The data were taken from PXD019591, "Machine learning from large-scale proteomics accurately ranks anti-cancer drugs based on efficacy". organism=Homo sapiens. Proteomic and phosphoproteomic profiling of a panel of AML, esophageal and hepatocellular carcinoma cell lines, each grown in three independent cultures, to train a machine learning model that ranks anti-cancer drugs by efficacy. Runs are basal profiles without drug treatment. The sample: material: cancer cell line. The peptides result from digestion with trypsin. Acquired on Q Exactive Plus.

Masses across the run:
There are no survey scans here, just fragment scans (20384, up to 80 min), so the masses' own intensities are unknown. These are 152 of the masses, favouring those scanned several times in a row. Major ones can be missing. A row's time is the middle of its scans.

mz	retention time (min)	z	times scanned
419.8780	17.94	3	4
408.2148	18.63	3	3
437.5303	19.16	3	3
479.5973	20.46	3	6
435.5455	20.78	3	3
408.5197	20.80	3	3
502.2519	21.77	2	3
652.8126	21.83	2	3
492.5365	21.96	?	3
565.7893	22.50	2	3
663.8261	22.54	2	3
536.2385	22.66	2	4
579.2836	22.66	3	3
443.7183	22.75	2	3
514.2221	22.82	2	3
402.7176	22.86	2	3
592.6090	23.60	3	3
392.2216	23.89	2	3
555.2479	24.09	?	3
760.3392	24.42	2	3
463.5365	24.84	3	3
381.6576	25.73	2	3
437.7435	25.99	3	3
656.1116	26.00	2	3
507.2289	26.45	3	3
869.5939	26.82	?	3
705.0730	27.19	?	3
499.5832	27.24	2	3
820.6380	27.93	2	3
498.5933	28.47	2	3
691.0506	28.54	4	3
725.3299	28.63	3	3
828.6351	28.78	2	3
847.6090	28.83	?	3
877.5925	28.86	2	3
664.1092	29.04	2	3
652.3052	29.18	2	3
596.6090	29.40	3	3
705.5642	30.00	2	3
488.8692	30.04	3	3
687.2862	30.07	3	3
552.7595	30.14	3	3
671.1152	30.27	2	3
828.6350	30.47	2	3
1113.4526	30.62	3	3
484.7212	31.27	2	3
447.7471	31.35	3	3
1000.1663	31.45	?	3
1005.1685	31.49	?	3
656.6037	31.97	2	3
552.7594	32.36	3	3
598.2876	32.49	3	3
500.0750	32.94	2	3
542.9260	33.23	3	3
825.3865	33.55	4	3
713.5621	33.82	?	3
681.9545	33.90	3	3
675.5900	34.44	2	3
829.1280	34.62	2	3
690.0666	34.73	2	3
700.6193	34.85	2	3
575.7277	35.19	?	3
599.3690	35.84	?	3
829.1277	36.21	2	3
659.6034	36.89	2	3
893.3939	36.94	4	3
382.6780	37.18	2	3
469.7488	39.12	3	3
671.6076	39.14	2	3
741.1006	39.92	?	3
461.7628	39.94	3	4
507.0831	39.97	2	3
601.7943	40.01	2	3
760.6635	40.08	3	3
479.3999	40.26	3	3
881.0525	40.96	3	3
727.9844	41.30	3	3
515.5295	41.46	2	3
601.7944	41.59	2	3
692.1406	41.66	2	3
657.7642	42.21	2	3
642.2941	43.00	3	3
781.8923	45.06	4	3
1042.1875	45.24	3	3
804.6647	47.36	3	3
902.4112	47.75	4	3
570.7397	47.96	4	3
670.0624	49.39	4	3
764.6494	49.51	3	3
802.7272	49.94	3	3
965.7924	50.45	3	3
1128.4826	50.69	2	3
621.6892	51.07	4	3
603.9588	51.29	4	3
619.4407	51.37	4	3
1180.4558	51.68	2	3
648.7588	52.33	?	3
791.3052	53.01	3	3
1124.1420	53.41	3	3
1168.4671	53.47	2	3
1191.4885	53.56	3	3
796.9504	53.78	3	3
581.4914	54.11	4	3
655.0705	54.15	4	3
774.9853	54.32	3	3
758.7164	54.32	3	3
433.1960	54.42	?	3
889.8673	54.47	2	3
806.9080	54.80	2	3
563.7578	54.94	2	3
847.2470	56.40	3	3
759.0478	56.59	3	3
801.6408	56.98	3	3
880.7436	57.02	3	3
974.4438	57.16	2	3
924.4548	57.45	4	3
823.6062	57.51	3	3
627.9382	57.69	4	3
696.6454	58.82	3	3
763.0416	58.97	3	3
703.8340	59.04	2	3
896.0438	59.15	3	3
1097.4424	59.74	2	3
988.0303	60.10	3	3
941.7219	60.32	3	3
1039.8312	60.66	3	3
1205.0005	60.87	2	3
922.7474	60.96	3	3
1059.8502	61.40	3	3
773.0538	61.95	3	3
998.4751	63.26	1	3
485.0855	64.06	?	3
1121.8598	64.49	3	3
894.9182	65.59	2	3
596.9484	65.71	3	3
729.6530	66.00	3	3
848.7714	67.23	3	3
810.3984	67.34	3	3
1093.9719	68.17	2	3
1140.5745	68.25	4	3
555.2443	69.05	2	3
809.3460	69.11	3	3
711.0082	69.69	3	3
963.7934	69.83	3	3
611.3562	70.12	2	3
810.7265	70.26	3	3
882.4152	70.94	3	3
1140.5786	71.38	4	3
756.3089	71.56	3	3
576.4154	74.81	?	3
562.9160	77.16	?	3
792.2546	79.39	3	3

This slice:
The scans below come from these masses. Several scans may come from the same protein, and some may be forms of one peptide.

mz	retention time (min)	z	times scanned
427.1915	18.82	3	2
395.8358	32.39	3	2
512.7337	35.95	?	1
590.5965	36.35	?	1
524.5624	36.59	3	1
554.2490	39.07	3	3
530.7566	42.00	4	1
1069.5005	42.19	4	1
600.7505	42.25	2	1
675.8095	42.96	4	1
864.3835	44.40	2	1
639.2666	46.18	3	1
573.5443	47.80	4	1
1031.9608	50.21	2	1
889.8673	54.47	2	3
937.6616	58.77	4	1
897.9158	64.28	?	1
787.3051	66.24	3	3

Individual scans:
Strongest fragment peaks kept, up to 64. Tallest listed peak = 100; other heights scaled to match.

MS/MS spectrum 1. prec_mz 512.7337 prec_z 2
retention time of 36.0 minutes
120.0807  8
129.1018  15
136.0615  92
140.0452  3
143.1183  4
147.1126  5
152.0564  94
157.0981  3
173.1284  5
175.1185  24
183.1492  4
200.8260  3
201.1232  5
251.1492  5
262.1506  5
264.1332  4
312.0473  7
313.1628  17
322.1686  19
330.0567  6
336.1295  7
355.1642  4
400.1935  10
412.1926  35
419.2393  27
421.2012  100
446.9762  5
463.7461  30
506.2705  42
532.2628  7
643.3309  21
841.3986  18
Fragment matches: y1 +R at 175.1185, y3 +PF at 419.2393, y4 +S at 506.2705, y5 +H at 643.3309, y5++ at 322.1686, b2 +LS at 201.1232, y5-H2O++ at 313.1628, a2 at 173.1284, precursor-H3PO4++ at 463.7461, imm. F at 120.0807
Top candidate: LST[Phospho]HSPFR
Estimated confidence: 0.60
Other contenders: LS[Phospho]THSPFR (prob. 0.40)

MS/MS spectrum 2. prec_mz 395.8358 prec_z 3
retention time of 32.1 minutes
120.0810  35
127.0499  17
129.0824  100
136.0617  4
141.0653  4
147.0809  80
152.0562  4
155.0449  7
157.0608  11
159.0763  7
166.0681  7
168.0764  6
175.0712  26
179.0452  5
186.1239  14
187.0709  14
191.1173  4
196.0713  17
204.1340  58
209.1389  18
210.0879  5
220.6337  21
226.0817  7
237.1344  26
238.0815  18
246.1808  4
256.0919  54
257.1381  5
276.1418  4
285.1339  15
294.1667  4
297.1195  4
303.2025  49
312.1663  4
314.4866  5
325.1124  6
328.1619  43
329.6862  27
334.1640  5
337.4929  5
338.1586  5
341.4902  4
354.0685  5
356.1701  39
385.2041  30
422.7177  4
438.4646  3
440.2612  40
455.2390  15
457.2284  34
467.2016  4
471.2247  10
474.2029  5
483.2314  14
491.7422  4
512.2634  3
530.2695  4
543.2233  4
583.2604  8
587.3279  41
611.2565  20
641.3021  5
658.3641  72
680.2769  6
Fragment matches: y2 +GK at 204.1340, y3 +V at 303.2025, y4 +H at 440.2612, y4++ at 220.6337, y5 +F at 587.3279, y5++ at 294.1667, y6 +A at 658.3641, y6++ at 329.6862, y8++ +GE at 422.7177, b2 +SS at 175.0712, y2-H2O at 186.1239, y7-H2O++ at 385.2041, y9-H3PO4++ at 457.2284, b2-H2O at 157.0608, internal GE-CO at 159.0763, internal GE at 187.0709, internal HV-CO at 209.1389, internal HV at 237.1344, internal FH-CO at 257.1381, internal FH at 285.1339, internal S[Phospho]GE at 354.0685, internal AFH at 356.1701, internal AFHV at 455.2390, imm. F at 120.0810
Top candidate: SSS[Phospho]GEAFHVGK
Estimated confidence: 0.95

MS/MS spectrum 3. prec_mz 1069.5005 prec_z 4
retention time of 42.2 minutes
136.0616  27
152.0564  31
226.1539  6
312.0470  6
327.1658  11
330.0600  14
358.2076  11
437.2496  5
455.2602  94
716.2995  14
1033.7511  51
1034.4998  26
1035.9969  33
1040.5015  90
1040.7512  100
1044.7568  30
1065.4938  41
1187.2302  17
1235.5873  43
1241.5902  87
Fragment matches: no ion series assigned
Top candidate: none found

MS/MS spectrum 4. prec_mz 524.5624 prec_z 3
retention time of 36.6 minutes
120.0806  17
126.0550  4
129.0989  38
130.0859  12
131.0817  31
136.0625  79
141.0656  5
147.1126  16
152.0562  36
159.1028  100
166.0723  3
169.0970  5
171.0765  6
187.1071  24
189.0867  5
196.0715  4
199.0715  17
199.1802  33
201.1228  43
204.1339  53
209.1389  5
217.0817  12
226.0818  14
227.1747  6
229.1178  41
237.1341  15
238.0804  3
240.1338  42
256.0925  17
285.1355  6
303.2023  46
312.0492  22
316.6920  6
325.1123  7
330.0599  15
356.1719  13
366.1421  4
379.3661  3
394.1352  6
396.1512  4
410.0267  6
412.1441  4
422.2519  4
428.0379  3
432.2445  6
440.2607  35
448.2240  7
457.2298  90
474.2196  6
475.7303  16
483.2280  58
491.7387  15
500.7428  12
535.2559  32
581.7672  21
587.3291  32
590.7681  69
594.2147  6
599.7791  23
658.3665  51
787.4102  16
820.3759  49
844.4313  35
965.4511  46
Compared with scan 2, this peptide measures about 386.18 Da heavier. Shared peaks include that scan's y2, y3, y4, y5 and y6.
Fragment matches: y1 +K at 147.1126, y2 +G at 204.1339, y3 +V at 303.2023, y4 +H at 440.2607, y5 +F at 587.3291, y6 +A at 658.3665, y7 +E at 787.4102, y8 +G at 844.4313, b5 at 474.2196, y1-NH3 at 130.0859, y2-NH3 at 187.1071, y4-H2O at 422.2519, y9-H3PO4++ at 457.2298, y10-H3PO4++ at 500.7428, b2-H2O at 141.0656, b3-H2O at 240.1338, a2 at 131.0817, internal AFH at 356.1719, imm. F at 120.0806
Top candidate: ASVESSS[Phospho]GEAFHVGK
Estimated confidence: 0.85
Other contenders: ASVESS[Phospho]SGEAFHVGK (prob. 0.05)

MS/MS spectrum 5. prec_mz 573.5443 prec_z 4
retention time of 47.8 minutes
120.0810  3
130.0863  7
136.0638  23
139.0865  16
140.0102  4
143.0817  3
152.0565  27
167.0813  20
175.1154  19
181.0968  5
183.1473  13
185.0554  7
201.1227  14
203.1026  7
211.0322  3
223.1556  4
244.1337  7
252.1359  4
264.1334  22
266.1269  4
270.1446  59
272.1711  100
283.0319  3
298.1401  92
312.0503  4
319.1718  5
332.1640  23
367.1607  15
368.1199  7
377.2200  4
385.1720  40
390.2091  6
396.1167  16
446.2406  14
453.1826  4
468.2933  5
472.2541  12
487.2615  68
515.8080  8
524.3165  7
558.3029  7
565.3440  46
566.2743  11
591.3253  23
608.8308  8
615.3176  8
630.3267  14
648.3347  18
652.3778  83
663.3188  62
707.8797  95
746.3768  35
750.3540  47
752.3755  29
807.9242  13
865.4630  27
Fragment matches: y3 +GSR at 319.1718, y4 +A at 390.2091, y5 +P at 487.2615, y5++ at 244.1337, y6 +Q at 615.3176, y7 +H at 752.3755, y8 +I at 865.4630, y10++ +HL at 558.3029, y11++ +T at 608.8308, y13++ +PT at 707.8797, y13+++ at 472.2541, b2 +TT at 203.1026
Top candidate: TTS[Phospho]PPLSIPTTHLIHQPAGSR
Estimated confidence: 0.90
Other contenders: TTSPPLS[Phospho]IPTTHLIHQPAGSR (prob. 0.05)

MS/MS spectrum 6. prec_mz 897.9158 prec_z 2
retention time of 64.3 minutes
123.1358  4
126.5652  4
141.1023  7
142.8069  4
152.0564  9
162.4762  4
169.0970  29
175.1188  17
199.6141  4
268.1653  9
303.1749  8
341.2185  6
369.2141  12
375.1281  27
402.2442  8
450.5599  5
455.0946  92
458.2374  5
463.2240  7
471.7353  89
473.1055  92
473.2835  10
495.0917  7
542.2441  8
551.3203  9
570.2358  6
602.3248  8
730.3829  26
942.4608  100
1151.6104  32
Fragment matches: y1 +R at 175.1188, y3 +GA at 303.1749, y5 +VA at 473.2835, y6 +E at 602.3248, y7 +Q at 730.3829
Top candidate: QSEGTYSPSQQEVAGAR
Estimated confidence: 0.90

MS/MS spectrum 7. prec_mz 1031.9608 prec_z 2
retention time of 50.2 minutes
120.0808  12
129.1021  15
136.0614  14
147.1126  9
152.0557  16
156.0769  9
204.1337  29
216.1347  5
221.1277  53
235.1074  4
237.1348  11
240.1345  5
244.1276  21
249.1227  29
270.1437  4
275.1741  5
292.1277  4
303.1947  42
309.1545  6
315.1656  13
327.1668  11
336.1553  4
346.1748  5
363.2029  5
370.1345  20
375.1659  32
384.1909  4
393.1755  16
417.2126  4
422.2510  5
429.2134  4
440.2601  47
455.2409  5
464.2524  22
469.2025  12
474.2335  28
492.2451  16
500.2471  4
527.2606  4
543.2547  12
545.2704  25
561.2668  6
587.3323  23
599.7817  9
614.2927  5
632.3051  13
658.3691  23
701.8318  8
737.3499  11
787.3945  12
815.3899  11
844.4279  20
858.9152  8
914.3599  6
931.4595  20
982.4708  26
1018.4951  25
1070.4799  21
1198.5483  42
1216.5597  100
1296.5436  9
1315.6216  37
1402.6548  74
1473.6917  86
Against scan 4, the neutral mass is about 491.24 Da heavier. The peaks in common include scan 4's y1, y2, y4, y5, y6 and y8.
Fragment matches: y1 +K at 147.1126, y2 +G at 204.1337, y4 +HV at 440.2601, y5 +F at 587.3323, y6 +A at 658.3691, y8 +GE at 844.4279, y9 +S at 931.4595, y10 +S at 1018.4951, b2 +TF at 249.1227, b3 +S at 336.1553, b4 +G at 393.1755, b5 +V at 492.2451, y1-H2O at 129.1021, y4-H2O at 422.2510, y12-H3PO4 at 1216.5597, y13-H3PO4 at 1315.6216, y14-H3PO4 at 1402.6548, y14-H3PO4++ at 701.8318, y15-H3PO4 at 1473.6917, y15-H3PO4++ at 737.3499, y17-H3PO4++ at 815.3899, y18-H3PO4++ at 858.9152, b4-H2O at 375.1659, b5-H2O at 474.2335, b6-H2O at 545.2704, b7-H2O at 632.3051, a2 at 221.1277, a5 at 464.2524, internal FS at 235.1074, internal HV at 237.1348, internal SGV at 244.1276, internal FSG at 292.1277, internal SGVA at 315.1656, internal AFHV at 455.2409, imm. F at 120.0808
Top candidate: TFSGVASVES[Phospho]SSGEAFHVGK
Estimated confidence: 0.60
Other contenders: TFSGVASVESS[Phospho]SGEAFHVGK (prob. 0.35)

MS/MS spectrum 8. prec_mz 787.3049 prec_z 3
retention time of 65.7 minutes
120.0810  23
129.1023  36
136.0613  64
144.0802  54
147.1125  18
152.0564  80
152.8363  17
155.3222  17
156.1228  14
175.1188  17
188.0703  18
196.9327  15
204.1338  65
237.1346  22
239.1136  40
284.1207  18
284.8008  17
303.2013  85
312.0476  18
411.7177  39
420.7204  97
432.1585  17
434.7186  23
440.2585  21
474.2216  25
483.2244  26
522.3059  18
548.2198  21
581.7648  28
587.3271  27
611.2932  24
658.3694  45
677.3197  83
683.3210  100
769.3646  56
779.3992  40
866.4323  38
Fragment matches: y1 +K at 147.1125, y2 +G at 204.1338, y3 +V at 303.2013, y4 +H at 440.2585, y5 +F at 587.3271, y6 +A at 658.3694, b2 +HT at 239.1136, b10++ at 548.2198, y1-H2O at 129.1023, b6-H3PO4 at 611.2932, b8-H3PO4 at 769.3646, b9-H3PO4++ at 434.7186, imm. F at 120.0810
Top candidate: HTFS[Phospho]GVASVES[Phospho]S[Phospho]SGEAFHVGK
Estimated confidence: 0.25
Other contenders: HTFS[Phospho]GVASVES[Phospho]SS[Phospho]GEAFHVGK (prob. 0.20); HTFS[Phospho]GVASVESS[Phospho]S[Phospho]GEAFHVGK (prob. 0.15); HTFSGVAS[Phospho]VES[Phospho]S[Phospho]SGEAFHVGK (prob. 0.10); none of these (prob. 0.30)

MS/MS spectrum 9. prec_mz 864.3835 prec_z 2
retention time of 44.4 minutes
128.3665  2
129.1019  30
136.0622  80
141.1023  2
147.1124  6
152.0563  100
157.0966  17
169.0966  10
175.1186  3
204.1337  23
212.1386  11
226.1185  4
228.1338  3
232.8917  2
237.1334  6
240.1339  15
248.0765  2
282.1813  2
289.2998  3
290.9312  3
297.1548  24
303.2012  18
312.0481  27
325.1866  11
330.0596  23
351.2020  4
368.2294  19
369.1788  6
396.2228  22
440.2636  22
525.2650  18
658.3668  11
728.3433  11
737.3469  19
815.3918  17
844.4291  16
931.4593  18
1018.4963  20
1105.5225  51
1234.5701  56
Against scan 4, this peptide measures about 156.09 Da heavier. Shared peaks include scan 4's y1, y2, y3, y4, y6 and y8.
Fragment matches: y1 +K at 147.1124, y2 +G at 204.1337, y3 +V at 303.2012, y4 +H at 440.2636, y6 +AF at 658.3668, y8 +GE at 844.4291, y9 +S at 931.4593, y10 +S at 1018.4963, y11 +S at 1105.5225, y12 +E at 1234.5701, b2 +GV at 157.0966, b3 +A at 228.1338, y15-H3PO4++ at 737.3469, b4-H3PO4 at 297.1548, b5-H3PO4 at 396.2228, b6-H3PO4 at 525.2650, a2 at 129.1019, precursor-H3PO4++ at 815.3918, internal HV at 237.1334
Top candidate: GVAS[Phospho]VESSSGEAFHVGK
Estimated confidence: 0.99

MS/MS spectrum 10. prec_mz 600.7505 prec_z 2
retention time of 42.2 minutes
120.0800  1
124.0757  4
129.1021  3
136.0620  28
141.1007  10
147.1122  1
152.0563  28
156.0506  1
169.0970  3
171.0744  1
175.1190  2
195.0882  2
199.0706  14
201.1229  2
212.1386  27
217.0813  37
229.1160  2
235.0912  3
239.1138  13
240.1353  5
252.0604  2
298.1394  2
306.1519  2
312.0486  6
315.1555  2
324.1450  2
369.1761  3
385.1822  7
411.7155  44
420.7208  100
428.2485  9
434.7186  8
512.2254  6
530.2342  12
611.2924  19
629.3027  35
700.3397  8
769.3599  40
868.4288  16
Fragment matches: y2 +ES at 235.0912, b2 +HT at 239.1138, b5 +FSG at 530.2342, b6 +V at 629.3027, b6++ at 315.1555, b7 +A at 700.3397, y2-H2O at 217.0813, b5-H2O at 512.2254, b6-H2O at 611.2924, b6-H2O++ at 306.1519, b8-H3PO4 at 769.3599, b8-H3PO4++ at 385.1822, b9-H3PO4 at 868.4288, b9-H3PO4++ at 434.7186, internal VE-CO at 201.1229, internal VE at 229.1160, imm. F at 120.0800
Top candidate: HTFSGVAS[Phospho]VES
Estimated confidence: 0.99

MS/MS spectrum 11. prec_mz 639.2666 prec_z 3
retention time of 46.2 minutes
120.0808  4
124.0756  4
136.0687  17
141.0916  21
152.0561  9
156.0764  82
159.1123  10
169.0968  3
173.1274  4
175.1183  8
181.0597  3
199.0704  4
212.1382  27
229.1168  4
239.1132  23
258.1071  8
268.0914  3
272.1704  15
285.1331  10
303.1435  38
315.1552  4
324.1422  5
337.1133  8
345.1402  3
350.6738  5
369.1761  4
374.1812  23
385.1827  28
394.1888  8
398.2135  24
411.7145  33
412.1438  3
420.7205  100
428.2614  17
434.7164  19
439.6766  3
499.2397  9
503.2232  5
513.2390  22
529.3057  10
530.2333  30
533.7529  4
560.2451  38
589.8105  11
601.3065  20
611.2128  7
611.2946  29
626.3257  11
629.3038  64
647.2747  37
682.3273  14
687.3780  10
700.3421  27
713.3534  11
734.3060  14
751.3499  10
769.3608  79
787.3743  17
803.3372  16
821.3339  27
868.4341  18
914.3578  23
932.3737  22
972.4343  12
Compared with scan 10, the neutral mass is about 715.29 Da heavier. Shared peaks include scan 10's b2, b5, b6, b6++ and b7.
Fragment matches: y1 +H at 156.0764, y2 +F at 303.1435, y3 +A at 374.1812, y4 +E at 503.2232, y5 +G at 560.2451, y6 +S at 647.2747, y6++ at 324.1422, y7 +S at 734.3060, y8 +S at 821.3339, b2 +HT at 239.1132, b5 +FSG at 530.2333, b6 +V at 629.3038, b6++ at 315.1552, b7 +A at 700.3421, b7++ at 350.6738, y2-H2O at 285.1331, y8-H2O at 803.3372, y9-H2O at 932.3737, b6-H2O at 611.2946, b7-H2O at 682.3273, b8-H3PO4 at 769.3608, b8-H3PO4++ at 385.1827, b9-H3PO4 at 868.4341, b9-H3PO4++ at 434.7164, b10-H3PO4++ at 499.2397, a6 at 601.3065, internal VE at 229.1168, internal GEA at 258.1071, internal SGEA at 345.1402, imm. F at 120.0808
Top candidate: HTFSGVAS[Phospho]VESSSGEAFH
Estimated confidence: 0.80
Other contenders: HTFSGVASVES[Phospho]SSGEAFH (prob. 0.20)

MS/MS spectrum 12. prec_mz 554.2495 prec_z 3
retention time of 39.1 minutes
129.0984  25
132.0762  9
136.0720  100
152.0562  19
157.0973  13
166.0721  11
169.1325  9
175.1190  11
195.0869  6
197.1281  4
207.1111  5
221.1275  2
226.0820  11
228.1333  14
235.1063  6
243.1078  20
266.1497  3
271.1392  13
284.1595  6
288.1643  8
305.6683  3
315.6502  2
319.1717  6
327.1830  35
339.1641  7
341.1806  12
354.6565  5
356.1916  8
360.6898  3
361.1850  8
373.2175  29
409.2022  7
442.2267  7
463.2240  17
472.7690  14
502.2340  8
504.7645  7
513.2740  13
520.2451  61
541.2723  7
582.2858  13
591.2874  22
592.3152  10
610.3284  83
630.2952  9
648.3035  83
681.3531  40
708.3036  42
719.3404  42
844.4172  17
Fragment matches: y1 +R at 175.1190, y3 +GS at 319.1717, y5 +GS at 463.2240, y6 +G at 520.2451, y7 +A at 591.2874, y8 +G at 648.3035, y9 +A at 719.3404, b2 +PV at 197.1281, b3 +S at 284.1595, b5 +SA at 442.2267, y6-H2O at 502.2340, y8-H2O at 630.2952, y8-H2O++ at 315.6502, b3-H2O at 266.1497, b7-H3PO4 at 582.2858, b8-H3PO4 at 681.3531, b9-H3PO4 at 844.4172, a2 at 169.1325, internal YA-CO at 207.1111, internal YA at 235.1063, internal GAGG at 243.1078
Top candidate: PVSSAAS[Phospho]VYAGAGGSGSR
Estimated confidence: 0.95

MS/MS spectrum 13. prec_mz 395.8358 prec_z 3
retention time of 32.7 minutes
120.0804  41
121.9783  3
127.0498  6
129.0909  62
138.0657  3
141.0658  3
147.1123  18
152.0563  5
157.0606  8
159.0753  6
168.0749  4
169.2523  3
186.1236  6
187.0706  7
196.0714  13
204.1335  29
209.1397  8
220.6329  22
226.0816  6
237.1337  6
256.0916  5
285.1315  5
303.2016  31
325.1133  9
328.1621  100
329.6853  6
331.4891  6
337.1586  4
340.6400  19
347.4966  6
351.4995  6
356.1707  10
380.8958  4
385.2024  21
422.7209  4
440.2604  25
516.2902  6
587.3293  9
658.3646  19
The same precursor as scan 2. A modification may sit on another residue here, which would move the fragments between the two sites. Shared peaks include that scan's y2, y3, y4, y4++, y5, y6, y6++ and y8++.
Fragment matches: y1 +K at 147.1123, y2 +G at 204.1335, y3 +V at 303.2016, y4 +H at 440.2604, y4++ at 220.6329, y5 +F at 587.3293, y6 +A at 658.3646, y6++ at 329.6853, y8++ +GE at 422.7209, y2-H2O at 186.1236, y7-H2O++ at 385.2024, b2-H3PO4 at 157.0606, internal GE-CO at 159.0753, internal GE at 187.0706, internal HV-CO at 209.1397, internal HV at 237.1337, internal FH at 285.1315, internal AFH at 356.1707, imm. F at 120.0804
Top candidate: SS[Phospho]SGEAFHVGK
Estimated confidence: 0.55
Other contenders: S[Phospho]SSGEAFHVGK (prob. 0.35); SSS[Phospho]GEAFHVGK (prob. 0.05)

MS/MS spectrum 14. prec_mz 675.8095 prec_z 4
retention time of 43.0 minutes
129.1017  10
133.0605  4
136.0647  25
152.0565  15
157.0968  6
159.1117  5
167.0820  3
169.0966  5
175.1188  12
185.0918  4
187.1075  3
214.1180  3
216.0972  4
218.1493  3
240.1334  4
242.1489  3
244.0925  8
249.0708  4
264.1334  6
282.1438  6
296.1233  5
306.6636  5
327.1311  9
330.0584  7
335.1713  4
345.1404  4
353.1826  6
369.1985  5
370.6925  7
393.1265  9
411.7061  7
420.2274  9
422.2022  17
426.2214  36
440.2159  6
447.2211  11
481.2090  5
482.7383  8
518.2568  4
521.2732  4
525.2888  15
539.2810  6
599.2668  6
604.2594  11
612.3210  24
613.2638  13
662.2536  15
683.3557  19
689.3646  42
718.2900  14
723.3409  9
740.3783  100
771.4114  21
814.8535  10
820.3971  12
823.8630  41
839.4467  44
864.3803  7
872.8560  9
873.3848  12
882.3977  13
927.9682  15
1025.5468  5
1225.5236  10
Fragment matches: y1 +R at 175.1188, y3 +GH at 369.1985, y4 +G at 426.2214, y5 +V at 525.2888, y6 +S at 612.3210, y6++ at 306.6636, y7 +A at 683.3557, y8 +G at 740.3783, y8++ at 370.6925, y9 +V at 839.4467, y9++ at 420.2274, y11 +SV at 1025.5468, y15++ at 689.3646, b10++ at 662.2536, b3-H3PO4 at 393.1265, b6-H3PO4 at 718.2900, b8-H3PO4++ at 481.2090, b10-H3PO4 at 1225.5236, b10-H3PO4++ at 613.2638, b15-H2O++ at 872.8560, b16-H3PO4++ at 882.3977, internal VG-CO at 129.1017, internal VG at 157.0968, internal SV-CO at 159.1117, internal PS-H2O at 167.0820, internal SV-H2O at 169.0966, internal PS at 185.0918, internal SV at 187.1075, internal VGG at 214.1180, internal GAS at 216.0972, internal PPS-H2O at 264.1334, internal PPS at 282.1438, internal PPSA at 353.1826, internal PPSAS at 440.2159, internal PPSASV at 539.2810
Top candidate: S[Phospho]RS[Phospho]PLDKDTYPPSASVVGASVGGHR
Estimated confidence: 0.99

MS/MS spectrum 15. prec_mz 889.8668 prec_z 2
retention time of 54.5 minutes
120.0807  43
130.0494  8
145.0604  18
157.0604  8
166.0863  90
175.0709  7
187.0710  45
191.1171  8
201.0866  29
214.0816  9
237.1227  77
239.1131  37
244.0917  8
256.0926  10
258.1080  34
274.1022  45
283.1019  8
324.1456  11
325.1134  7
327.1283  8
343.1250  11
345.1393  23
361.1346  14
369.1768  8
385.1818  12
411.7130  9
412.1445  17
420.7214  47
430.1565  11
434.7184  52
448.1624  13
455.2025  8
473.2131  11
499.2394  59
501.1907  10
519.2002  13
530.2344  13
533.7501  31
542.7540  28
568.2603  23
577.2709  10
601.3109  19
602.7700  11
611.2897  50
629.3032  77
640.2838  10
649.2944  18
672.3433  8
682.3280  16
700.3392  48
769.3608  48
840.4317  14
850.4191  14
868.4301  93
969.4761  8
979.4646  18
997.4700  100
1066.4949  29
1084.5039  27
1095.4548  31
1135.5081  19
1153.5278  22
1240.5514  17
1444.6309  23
Relative to scan 10, this peptide measures about 578.23 Da heavier. Recurring here: scan 10's b2, b5, b6 and b7.
Fragment matches: y1 +F at 166.0863, y2 +A at 237.1227, b2 +HT at 239.1131, b4 +FS at 473.2131, b5 +G at 530.2344, b6 +V at 629.3032, b7 +A at 700.3392, b10 +S[Phospho]VE at 1095.4548, b4-H2O at 455.2025, b6-H2O at 611.2897, b7-H2O at 682.3280, b8-H3PO4 at 769.3608, b8-H3PO4++ at 385.1818, b9-H3PO4 at 868.4301, b9-H3PO4++ at 434.7184, b10-H3PO4 at 997.4700, b10-H3PO4++ at 499.2394, b11-H3PO4 at 1084.5039, b11-H3PO4++ at 542.7540, b15-H3PO4 at 1444.6309, a6 at 601.3109, a7 at 672.3433, internal SG at 145.0604, internal SS-H2O at 157.0604, internal SS at 175.0709, internal GE at 187.0710, internal EA at 201.0866, internal SGE-H2O at 256.0926, internal GEA at 258.1080, internal SGE at 274.1022, internal SGEA at 345.1393, internal SSGE at 361.1346, imm. F at 120.0807
Top candidate: HTFSGVAS[Phospho]VESSSGEAF
Estimated confidence: 0.99

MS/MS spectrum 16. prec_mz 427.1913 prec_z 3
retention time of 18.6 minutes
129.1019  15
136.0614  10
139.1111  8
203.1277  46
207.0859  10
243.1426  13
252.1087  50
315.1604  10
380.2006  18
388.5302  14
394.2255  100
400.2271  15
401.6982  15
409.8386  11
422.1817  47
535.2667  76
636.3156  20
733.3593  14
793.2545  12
Fragment matches: y3 +SC[Carbamidomethyl]R at 422.1817, y4 +L at 535.2667, y5 +T at 636.3156, y6 +P at 733.3593, b2 +HN at 252.1087, b3 +K at 380.2006, y7-H3PO4++ at 401.6982, internal NK at 243.1426
Top candidate: HNKS[Phospho]PTLSC[Carbamidomethyl]R
Estimated confidence: 0.99

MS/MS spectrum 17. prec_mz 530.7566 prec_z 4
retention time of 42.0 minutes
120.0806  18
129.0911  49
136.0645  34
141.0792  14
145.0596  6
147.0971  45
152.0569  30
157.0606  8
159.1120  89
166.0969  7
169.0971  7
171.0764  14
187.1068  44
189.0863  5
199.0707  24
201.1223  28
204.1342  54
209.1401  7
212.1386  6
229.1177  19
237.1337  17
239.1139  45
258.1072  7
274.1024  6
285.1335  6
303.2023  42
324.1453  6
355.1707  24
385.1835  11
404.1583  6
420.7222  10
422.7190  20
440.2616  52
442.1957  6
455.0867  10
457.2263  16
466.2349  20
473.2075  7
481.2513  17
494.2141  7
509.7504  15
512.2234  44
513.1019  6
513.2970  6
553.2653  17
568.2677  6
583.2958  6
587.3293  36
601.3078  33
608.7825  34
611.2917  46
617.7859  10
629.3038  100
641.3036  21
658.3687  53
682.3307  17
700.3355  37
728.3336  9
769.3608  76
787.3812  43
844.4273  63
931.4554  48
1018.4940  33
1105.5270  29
Against scan 15, the neutral mass is about 341.28 Da heavier. Shared peaks include that scan's b2, b6 and b7.
Fragment matches: y2 +GK at 204.1342, y3 +V at 303.2023, y4 +H at 440.2616, y5 +F at 587.3293, y6 +A at 658.3687, y8 +GE at 844.4273, y8++ at 422.7190, y9 +S at 931.4554, y9++ at 466.2349, y10 +S at 1018.4940, y10++ at 509.7504, y11 +S at 1105.5270, y11++ at 553.2653, y12++ +E at 617.7859, b2 +HT at 239.1139, b6 at 629.3038, b7 +A at 700.3355, y2-NH3 at 187.1068, y9-H2O++ at 457.2263, y12-H2O++ at 608.7825, b5-H2O at 512.2234, b6-H2O at 611.2917, b7-H2O at 682.3307, b8-H2O at 769.3608, b8-H2O++ at 385.1835, a6 at 601.3078, internal SG at 145.0596, internal VE-CO at 201.1223, internal HV-CO at 209.1401, internal VE at 229.1177, internal HV at 237.1337, internal GEA at 258.1072, internal SGE at 274.1024, internal FH at 285.1335, imm. F at 120.0806
Top candidate: HTFSGVASVESSSGEAFHVGK
Estimated confidence: 0.99

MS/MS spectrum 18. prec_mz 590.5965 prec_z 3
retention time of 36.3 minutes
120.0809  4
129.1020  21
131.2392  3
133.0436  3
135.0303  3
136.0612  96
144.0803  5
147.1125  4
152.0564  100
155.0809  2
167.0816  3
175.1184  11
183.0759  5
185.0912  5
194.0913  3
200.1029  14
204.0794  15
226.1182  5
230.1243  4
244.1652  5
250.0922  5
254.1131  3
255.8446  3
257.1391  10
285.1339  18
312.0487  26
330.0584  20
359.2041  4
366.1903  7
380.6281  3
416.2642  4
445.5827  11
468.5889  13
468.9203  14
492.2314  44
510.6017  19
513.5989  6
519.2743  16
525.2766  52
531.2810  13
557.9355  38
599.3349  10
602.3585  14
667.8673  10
Fragment matches: y1 +R at 175.1184, y3 +QI at 416.2642, y5 +SV at 602.3585, y10++ at 599.3349, y11++ +H at 667.8673, y11+++ at 445.5827, precursor-H3PO4+++ at 557.9355
Top candidate: S[Phospho]TS[Phospho]HDRVPQSVQIR
Estimated confidence: 0.50
Other contenders: S[Phospho]T[Phospho]SHDRVPQSVQIR (prob. 0.30); ST[Phospho]S[Phospho]HDRVPQSVQIR (prob. 0.10)

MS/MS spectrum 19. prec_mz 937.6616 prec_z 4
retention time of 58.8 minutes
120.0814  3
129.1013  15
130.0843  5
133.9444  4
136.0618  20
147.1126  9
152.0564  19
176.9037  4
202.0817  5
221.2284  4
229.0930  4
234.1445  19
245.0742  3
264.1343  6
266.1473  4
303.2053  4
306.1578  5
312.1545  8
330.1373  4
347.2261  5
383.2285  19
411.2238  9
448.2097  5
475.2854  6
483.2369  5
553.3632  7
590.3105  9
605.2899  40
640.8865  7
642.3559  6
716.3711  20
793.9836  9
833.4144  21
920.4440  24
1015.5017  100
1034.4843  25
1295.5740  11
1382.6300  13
Fragment matches: y1 +K at 147.1126, y2 +S at 234.1445, y3 +L at 347.2261, y4 +Q at 475.2854, y5 +D at 590.3105, y7 +GW at 833.4144, y8 +S at 920.4440, y9 +N at 1034.4843, y12 +SSS at 1295.5740, b3 +[Gln->pyro-Glu]-QSL at 312.1545, b4 +V at 411.2238, b7 +PAH at 716.3711, b10 +PMA at 1015.5017, y1-H2O at 129.1013, y1-NH3 at 130.0843, a4 at 383.2285, internal SN at 202.0817, internal NN at 229.0930, internal APP at 266.1473, internal PAH at 306.1578
Top candidate: [Gln->pyro-Glu]-QSLVPAHPMAPPS[Phospho]PSTTSSNNNSSSSSNSGWDQLSK
Estimated confidence: 0.35
Other contenders: [Gln->pyro-Glu]-QSLVPAHPMAPPSPSTTS[Phospho]SNNNSSSSSNSGWDQLSK (prob. 0.10); [Gln->pyro-Glu]-QSLVPAHPMAPPSPSTTSS[Phospho]NNNSSSSSNSGWDQLSK (prob. 0.10); [Gln->pyro-Glu]-QSLVPAHPMAPPSPS[Phospho]TTSSNNNSSSSSNSGWDQLSK (prob. 0.10); none of these (prob. 0.35)

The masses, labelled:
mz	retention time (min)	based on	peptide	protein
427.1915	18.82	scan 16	HNKS[Phospho]PTLSC[Carbamidomethyl]R	ARHGAP21
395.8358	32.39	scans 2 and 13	SSS[Phospho]GEAFHVGK	AHSG of Bos taurus, a contaminant
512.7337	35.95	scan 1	LST[Phospho]HSPFR (site uncertain)	EPB41
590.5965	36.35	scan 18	S[Phospho]TS[Phospho]HDRVPQSVQIR (site uncertain)	ARHGAP21
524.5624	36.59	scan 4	ASVESSS[Phospho]GEAFHVGK (site uncertain)	AHSG of Bos taurus, a contaminant
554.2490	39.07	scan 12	PVSSAAS[Phospho]VYAGAGGSGSR	KRT18 (or a close relative)
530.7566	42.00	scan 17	HTFSGVASVESSSGEAFHVGK	AHSG of Bos taurus, a contaminant
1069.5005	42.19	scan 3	unlabelled	-
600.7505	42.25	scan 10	HTFSGVAS[Phospho]VES	AHSG of Bos taurus, a contaminant
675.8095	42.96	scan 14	S[Phospho]RS[Phospho]PLDKDTYPPSASVVGASVGGHR	RBM15
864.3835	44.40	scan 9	GVAS[Phospho]VESSSGEAFHVGK	AHSG of Bos taurus, a contaminant
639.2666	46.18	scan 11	HTFSGVAS[Phospho]VESSSGEAFH (site uncertain)	AHSG of Bos taurus, a contaminant
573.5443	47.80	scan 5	TTS[Phospho]PPLSIPTTHLIHQPAGSR (site uncertain)	ARHGAP21
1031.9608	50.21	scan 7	TFSGVASVES[Phospho]SSGEAFHVGK (site uncertain)	AHSG of Bos taurus, a contaminant
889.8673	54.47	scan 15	HTFSGVAS[Phospho]VESSSGEAF	AHSG of Bos taurus, a contaminant
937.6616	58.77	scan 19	[Gln->pyro-Glu]-QSLVPAHPMAPPS[Phospho]PSTTSSNNNSSSSSNSGWDQLSK (only a guess)	RBMS1, if the peptide is right
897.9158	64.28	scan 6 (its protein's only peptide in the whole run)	QSEGTYSPSQQEVAGAR	CRB2 (rests on one peptide)
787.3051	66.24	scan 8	HTFS[Phospho]GVASVES[Phospho]S[Phospho]SGEAFHVGK (only a guess)	AHSG of Bos taurus, a contaminant, if the peptide is right

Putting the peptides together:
- Scans 2, 4, 7, 9, 10, 11, 13, 15 and 17: 8 peptides of Alpha-2-HS-glycoprotein (AHSG, P12763, Bos taurus), a common contaminant. These scans cover residues 313-333 of its 359 residues. Scan 8 may belong here too.
- Scans 5, 16 and 18: 3 peptides of Rho GTPase-activating protein 21 (ARHGAP21, Q5T5U3). These scans cover residues 317-337, 441-454 and 1511-1520 of its 1958 residues.